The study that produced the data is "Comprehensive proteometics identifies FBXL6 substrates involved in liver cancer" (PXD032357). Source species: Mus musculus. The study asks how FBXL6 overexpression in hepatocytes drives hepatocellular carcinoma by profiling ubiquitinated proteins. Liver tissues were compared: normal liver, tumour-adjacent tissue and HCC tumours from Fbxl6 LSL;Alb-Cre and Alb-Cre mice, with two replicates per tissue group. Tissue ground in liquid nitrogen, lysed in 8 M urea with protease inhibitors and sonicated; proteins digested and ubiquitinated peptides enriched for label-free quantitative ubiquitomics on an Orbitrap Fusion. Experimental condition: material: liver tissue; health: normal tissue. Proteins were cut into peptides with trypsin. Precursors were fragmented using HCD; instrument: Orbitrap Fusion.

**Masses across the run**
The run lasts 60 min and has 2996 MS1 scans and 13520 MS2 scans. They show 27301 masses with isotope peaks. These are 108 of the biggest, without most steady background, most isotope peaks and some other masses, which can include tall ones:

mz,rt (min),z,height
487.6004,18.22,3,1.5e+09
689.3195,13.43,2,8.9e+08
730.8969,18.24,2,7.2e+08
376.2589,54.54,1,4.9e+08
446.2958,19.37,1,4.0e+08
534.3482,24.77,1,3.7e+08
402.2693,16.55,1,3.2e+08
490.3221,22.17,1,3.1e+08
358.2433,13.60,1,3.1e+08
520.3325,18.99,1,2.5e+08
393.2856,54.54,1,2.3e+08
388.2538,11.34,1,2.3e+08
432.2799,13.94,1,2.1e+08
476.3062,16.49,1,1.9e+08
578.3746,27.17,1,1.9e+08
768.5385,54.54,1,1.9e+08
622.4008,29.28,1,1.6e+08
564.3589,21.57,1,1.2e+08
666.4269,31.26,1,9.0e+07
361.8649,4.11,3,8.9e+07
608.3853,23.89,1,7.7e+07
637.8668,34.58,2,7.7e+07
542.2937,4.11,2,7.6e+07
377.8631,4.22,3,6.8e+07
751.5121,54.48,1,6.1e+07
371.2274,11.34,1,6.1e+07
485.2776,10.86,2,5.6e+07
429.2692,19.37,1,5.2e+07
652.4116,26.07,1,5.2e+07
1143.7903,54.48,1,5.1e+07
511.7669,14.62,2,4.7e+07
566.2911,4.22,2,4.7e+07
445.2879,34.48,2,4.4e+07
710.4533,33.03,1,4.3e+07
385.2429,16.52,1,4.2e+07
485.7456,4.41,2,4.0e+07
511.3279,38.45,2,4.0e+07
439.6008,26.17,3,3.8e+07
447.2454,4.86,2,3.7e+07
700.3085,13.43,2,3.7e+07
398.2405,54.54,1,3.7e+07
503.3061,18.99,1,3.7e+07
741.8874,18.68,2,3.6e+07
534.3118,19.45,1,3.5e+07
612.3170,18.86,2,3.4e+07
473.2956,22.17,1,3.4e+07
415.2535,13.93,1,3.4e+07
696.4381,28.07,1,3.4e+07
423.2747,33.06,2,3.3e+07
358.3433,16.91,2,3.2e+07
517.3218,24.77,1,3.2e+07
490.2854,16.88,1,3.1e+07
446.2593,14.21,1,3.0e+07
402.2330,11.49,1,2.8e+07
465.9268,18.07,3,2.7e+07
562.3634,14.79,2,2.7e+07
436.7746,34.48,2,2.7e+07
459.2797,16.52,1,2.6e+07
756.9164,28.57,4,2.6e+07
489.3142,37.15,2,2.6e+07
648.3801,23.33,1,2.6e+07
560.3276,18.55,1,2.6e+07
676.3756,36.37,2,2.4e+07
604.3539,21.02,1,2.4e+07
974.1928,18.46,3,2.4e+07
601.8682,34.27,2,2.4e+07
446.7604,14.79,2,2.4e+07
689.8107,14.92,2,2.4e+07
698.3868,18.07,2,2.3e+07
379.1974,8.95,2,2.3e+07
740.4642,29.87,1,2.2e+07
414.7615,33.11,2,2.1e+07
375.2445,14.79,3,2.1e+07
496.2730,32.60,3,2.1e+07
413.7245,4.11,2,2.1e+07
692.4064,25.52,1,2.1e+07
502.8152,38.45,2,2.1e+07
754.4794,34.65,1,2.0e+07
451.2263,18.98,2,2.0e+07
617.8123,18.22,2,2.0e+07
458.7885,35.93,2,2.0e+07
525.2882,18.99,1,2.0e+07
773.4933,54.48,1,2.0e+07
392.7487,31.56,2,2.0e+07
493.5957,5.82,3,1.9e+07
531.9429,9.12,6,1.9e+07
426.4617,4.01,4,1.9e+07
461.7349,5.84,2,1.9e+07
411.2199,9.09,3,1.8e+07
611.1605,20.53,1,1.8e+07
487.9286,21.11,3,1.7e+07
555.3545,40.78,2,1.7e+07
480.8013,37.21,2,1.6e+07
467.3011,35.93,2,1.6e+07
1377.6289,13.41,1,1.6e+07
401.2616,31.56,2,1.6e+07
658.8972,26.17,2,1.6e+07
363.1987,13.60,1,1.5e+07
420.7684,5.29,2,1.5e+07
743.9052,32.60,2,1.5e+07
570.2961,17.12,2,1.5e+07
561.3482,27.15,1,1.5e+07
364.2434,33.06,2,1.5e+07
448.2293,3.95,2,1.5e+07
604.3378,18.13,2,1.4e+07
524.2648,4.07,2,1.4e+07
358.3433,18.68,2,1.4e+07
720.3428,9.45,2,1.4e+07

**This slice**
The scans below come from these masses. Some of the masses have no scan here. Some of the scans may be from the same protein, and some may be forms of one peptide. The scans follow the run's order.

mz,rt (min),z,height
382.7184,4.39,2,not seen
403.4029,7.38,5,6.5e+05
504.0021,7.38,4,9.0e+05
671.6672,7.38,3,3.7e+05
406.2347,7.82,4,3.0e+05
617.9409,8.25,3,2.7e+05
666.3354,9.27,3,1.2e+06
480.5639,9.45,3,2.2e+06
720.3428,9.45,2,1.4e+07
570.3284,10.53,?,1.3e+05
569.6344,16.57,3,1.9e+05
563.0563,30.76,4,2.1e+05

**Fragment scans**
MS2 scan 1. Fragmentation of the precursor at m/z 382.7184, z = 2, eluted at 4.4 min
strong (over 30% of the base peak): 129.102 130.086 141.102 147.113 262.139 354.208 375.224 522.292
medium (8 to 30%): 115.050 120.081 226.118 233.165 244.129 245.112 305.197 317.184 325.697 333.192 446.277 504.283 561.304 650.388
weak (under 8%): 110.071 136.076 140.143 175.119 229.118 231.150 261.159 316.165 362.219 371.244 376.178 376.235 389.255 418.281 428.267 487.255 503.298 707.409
Best hit: GGKFLDK (confidence 55%) or GKGFLDK (confidence 20%) or none of these (confidence 25%)
The peaks leave doubt about the order of one residue pair.
Fragment ions for the first candidate: 147.113 [y1], 262.139 [y2], 375.224 [y3], 522.292 [y4], 650.388 [y5], 325.697 [y5 2+], 707.409 [y6], 354.208 [y6 2+], 115.050 [b2], 503.298 [b5], 129.102 [y1-H2O], 130.086 [y1-NH3], 244.129 [y2-H2O], 245.112 [y2-NH3], 504.283 [y4-H2O], 317.184 [y5-NH3 2+], 226.118 [b3-NH3], 229.118 [int(LD)], 233.165 [int(FL-CO)], 261.159 [int(FL)], 333.192 [int(GKF)], 389.255 [int(KFL)], 446.277 [int(GKFL)], 120.081 [F immonium]

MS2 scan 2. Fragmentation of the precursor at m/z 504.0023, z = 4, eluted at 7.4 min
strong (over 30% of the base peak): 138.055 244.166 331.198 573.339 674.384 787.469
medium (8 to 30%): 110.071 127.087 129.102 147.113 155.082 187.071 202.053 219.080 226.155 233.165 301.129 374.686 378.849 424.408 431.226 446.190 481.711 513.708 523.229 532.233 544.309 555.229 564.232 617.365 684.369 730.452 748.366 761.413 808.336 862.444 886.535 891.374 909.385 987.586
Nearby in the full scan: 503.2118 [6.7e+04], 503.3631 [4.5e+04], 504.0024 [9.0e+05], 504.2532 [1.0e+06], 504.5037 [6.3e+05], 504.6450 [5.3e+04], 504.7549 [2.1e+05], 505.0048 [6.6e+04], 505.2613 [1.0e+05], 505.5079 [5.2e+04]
Best hit: AM(+15.99)ADSPHYHTVLTK(+114.04)SPK (confidence 99%)
Fragment ions: 147.113 [y1], 244.166 [y2], 331.198 [y3], 573.339 [y4], 674.384 [y5], 787.469 [y6], 886.535 [y7], 987.586 [y8], 761.413 [y12 2+], 862.444 [y14 2+], 219.080 [b2], 513.708 [b9 2+], 564.232 [b10 2+], 129.102 [y1-H2O], 226.155 [y2-H2O], 155.082 [b2-CH4SO], 555.229 [b10-H2O 2+], 187.071 [int(AD)], 301.129 [int(HY)], 431.226 [int(TK(+114.04)S)], 544.309 [int(LTK(+114.04)S)], 110.071 [H immonium]

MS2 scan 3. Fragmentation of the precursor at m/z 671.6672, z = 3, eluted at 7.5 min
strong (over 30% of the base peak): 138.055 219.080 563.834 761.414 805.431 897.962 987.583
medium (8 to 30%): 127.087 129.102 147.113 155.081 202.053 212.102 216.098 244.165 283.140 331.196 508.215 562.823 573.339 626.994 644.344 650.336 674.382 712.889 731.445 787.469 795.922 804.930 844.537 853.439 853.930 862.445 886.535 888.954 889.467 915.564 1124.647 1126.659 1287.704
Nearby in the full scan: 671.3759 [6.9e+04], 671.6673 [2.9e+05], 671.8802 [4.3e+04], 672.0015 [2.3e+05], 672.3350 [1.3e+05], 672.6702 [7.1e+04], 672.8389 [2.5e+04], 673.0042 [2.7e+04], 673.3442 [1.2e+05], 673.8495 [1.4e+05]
Same neutral mass as scan 2, in a different charge state and at about the same time. Shared peaks include scan 2's y3, y4, y5, y6, y7, y8, y12 2+ and y14 2+.
Best hit: AM(+15.99)ADSPHYHTVLTK(+114.04)SPK (confidence 99%)
Fragment ions: 147.113 [y1], 244.165 [y2], 331.196 [y3], 573.339 [y4], 674.382 [y5], 787.469 [y6], 886.535 [y7], 987.583 [y8], 1124.647 [y9], 562.823 [y9 2+], 1287.704 [y10], 712.889 [y11 2+], 761.414 [y12 2+], 804.930 [y13 2+], 862.445 [y14 2+], 897.962 [y15 2+], 219.080 [b2], 129.102 [y1-H2O], 795.922 [y13-H2O 2+], 853.439 [y14-H2O 2+], 853.930 [y14-NH3 2+], 888.954 [y15-H2O 2+], 155.081 [b2-CH4SO], 650.336 [prec-CH4SO 3+], 805.431 [y13 2+ iso1]

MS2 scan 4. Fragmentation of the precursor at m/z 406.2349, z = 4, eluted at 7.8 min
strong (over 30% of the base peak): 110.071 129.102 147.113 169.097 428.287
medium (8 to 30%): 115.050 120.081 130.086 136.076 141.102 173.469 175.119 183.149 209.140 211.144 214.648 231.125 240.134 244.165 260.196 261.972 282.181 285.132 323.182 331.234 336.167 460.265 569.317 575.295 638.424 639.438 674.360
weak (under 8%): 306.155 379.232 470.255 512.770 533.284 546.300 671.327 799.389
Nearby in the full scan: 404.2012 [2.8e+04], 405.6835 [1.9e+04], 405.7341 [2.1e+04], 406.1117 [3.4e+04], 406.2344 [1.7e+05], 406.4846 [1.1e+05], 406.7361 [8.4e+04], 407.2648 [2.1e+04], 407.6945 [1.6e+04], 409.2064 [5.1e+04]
Best hit: K(+114.04)HFNSQKPIPAIK (confidence 55%) or KHFNSQK(+114.04)PIPAIK (confidence 35%)
Too few site-determining ions to place the modification firmly.
Fragment ions for the first candidate: 147.113 [y1], 260.196 [y2], 331.234 [y3], 428.287 [y4], 214.648 [y4 2+], 638.424 [y6], 129.102 [y1-H2O], 130.086 [y1-NH3], 282.181 [int(IPA)], 379.232 [int(PIPA)], 110.071 [H immonium], 120.081 [F immonium]

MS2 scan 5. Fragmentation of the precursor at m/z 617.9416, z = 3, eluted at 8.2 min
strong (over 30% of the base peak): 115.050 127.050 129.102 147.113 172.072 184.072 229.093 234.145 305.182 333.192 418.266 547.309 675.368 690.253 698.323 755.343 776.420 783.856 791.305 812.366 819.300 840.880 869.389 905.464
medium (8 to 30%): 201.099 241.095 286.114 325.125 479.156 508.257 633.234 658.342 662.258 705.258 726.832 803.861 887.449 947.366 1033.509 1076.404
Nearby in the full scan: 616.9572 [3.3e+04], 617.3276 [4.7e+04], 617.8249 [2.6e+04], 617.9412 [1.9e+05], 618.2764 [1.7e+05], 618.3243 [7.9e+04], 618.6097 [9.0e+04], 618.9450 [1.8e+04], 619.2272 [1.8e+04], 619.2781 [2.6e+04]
Best hit: unknown

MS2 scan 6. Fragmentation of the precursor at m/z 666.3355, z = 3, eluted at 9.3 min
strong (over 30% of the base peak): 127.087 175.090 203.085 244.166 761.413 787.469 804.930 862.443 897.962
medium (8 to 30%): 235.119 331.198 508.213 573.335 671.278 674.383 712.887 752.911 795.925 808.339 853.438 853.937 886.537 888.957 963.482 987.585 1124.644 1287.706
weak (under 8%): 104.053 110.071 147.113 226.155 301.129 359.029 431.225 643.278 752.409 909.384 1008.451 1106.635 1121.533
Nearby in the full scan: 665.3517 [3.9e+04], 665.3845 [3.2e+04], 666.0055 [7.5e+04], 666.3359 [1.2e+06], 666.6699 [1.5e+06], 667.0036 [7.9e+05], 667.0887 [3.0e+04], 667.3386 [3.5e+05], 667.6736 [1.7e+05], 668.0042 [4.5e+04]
Relative to scan 3, the neutral mass is about 16.00 Da lighter. The peaks in common include scan 3's y8, y9, y10, y11 2+, y12 2+, y13 2+, y14 2+ and y15 2+. Shifted by that mass: scan 3's b2 to 203.085.
Best hit: AMADSPHYHTVLTK(+114.04)SPK (confidence 99%)
Fragment ions: 147.113 [y1], 244.166 [y2], 331.198 [y3], 573.335 [y4], 674.383 [y5], 787.469 [y6], 886.537 [y7], 987.585 [y8], 1124.644 [y9], 1287.706 [y10], 712.887 [y11 2+], 761.413 [y12 2+], 804.930 [y13 2+], 862.443 [y14 2+], 897.962 [y15 2+], 963.482 [y16 2+], 203.085 [b2], 226.155 [y2-H2O], 1106.635 [y9-H2O], 752.409 [y12-H2O 2+], 795.925 [y13-H2O 2+], 853.438 [y14-H2O 2+], 853.937 [y14-NH3 2+], 888.957 [y15-H2O 2+], 175.090 [a2], 235.119 [int(PH)], 301.129 [int(HY)], 431.225 [int(TK(+114.04)S)], 104.053 [M immonium], 110.071 [H immonium], 752.911 [y12-H2O 2+ iso1]

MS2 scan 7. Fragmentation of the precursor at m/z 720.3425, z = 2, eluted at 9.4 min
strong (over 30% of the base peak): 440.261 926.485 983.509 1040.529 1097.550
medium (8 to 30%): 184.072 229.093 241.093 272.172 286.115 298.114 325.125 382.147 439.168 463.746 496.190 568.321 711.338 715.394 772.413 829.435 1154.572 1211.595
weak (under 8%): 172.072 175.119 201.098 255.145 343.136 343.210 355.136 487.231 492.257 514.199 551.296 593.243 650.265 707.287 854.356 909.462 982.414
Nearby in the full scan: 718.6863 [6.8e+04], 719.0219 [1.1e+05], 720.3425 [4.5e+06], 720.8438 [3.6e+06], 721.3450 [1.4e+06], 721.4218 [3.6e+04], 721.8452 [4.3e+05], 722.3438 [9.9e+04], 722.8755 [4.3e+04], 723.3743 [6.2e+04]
Best hit: GGGGGGGGGPGGFQPAPR (confidence 99%)
Fragment ions: 175.119 [y1], 272.172 [y2], 343.210 [y3], 440.261 [y4], 568.321 [y5], 715.394 [y6], 772.413 [y7], 829.435 [y8], 926.485 [y9], 463.746 [y9 2+], 983.509 [y10], 492.257 [y10 2+], 1040.529 [y11], 1097.550 [y12], 1154.572 [y13], 1211.595 [y14], 172.072 [b3], 229.093 [b4], 286.115 [b5], 343.136 [b6], 514.199 [b9], 255.145 [y2-NH3], 551.296 [y5-NH3], 909.462 [y9-NH3], 325.125 [b6-H2O], 382.147 [b7-H2O], 439.168 [b8-H2O], 496.190 [b9-H2O], 593.243 [b10-H2O], 650.265 [b11-H2O], 707.287 [b12-H2O], 854.356 [b13-H2O], 982.414 [b14-H2O], 201.098 [a4], 711.338 [prec-H2O 2+], 487.231 [int(PGGFQ)]

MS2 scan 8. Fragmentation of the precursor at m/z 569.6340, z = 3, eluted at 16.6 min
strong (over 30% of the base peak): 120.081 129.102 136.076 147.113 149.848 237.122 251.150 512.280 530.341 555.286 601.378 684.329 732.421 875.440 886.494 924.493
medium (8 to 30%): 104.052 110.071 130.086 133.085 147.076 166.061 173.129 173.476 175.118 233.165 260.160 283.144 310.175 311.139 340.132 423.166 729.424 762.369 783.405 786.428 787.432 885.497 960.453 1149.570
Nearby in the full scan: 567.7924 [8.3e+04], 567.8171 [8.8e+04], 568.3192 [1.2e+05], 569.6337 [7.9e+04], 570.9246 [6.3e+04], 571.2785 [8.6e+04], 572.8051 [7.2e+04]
Best hit: VRPSDEVC(+57.02)K(+114.04)VLYK (confidence 90%)
Fragment ions: 147.113 [y1], 310.175 [y2], 924.493 [y6], 512.280 [y7 2+], 555.286 [b5], 684.329 [b6], 783.405 [b7], 129.102 [y1-H2O], 130.086 [y1-NH3], 147.076 [y2-NH3 2+], 120.081 [b2-NH3 2+], 136.076 [Y immonium]

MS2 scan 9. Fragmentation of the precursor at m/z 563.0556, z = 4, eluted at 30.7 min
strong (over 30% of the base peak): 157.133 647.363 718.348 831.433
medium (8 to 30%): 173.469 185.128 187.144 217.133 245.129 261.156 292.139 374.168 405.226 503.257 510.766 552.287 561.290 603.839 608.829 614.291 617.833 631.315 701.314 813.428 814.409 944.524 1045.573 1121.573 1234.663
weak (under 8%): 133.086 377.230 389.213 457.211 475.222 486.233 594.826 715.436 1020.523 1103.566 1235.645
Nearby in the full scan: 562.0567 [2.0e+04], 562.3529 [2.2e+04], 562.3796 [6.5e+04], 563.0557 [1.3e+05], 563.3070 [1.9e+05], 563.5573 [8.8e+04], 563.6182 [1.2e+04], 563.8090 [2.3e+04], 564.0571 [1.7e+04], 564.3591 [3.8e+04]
Best hit: ALPGHLK(+114.04)PFETLLSQNQGGK (confidence 90%)
Fragment ions: 261.156 [y3], 389.213 [y4], 503.257 [y5], 631.315 [y6], 718.348 [y7], 831.433 [y8], 944.524 [y9], 1045.573 [y10], 185.128 [b2], 486.233 [y5-NH3], 614.291 [y6-NH3], 701.314 [y7-NH3], 813.428 [y8-H2O], 814.409 [y8-NH3], 157.133 [a2], 217.133 [int(PF-CO)], 245.129 [int(PF)], 292.139 [int(PGH)], 374.168 [int(PFE)], 405.226 [int(LPGH)], 475.222 [int(PFET)], 647.363 [int(PGHLK(+114.04))]

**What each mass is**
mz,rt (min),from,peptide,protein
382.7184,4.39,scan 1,GGKFLDK (uncertain),-
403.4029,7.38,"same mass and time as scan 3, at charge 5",AM(+15.99)ADSPHYHTVLTK(+114.04)SPK,Cbs
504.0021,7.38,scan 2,AM(+15.99)ADSPHYHTVLTK(+114.04)SPK,Cbs
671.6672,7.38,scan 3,AM(+15.99)ADSPHYHTVLTK(+114.04)SPK,Cbs
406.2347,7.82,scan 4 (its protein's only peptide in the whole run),K(+114.04)HFNSQKPIPAIK (site uncertain),Dpyd (rests on one peptide)
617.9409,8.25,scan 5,not assigned,-
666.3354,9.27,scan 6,AMADSPHYHTVLTK(+114.04)SPK,Cbs
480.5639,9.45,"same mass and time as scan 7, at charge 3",GGGGGGGGGPGGFQPAPR,Purb
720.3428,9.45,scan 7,GGGGGGGGGPGGFQPAPR,Purb
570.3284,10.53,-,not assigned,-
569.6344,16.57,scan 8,VRPSDEVC(+57.02)K(+114.04)VLYK,Cbs
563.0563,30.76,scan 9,ALPGHLK(+114.04)PFETLLSQNQGGK,Gstp1 (or a close relative)

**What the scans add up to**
- Scans 2, 3, 6 and 8: 2 peptides of Cystathionine beta-synthase (Cbs, Q91WT9). These scans cover residues 56-72 and 469-481 of its 561 residues.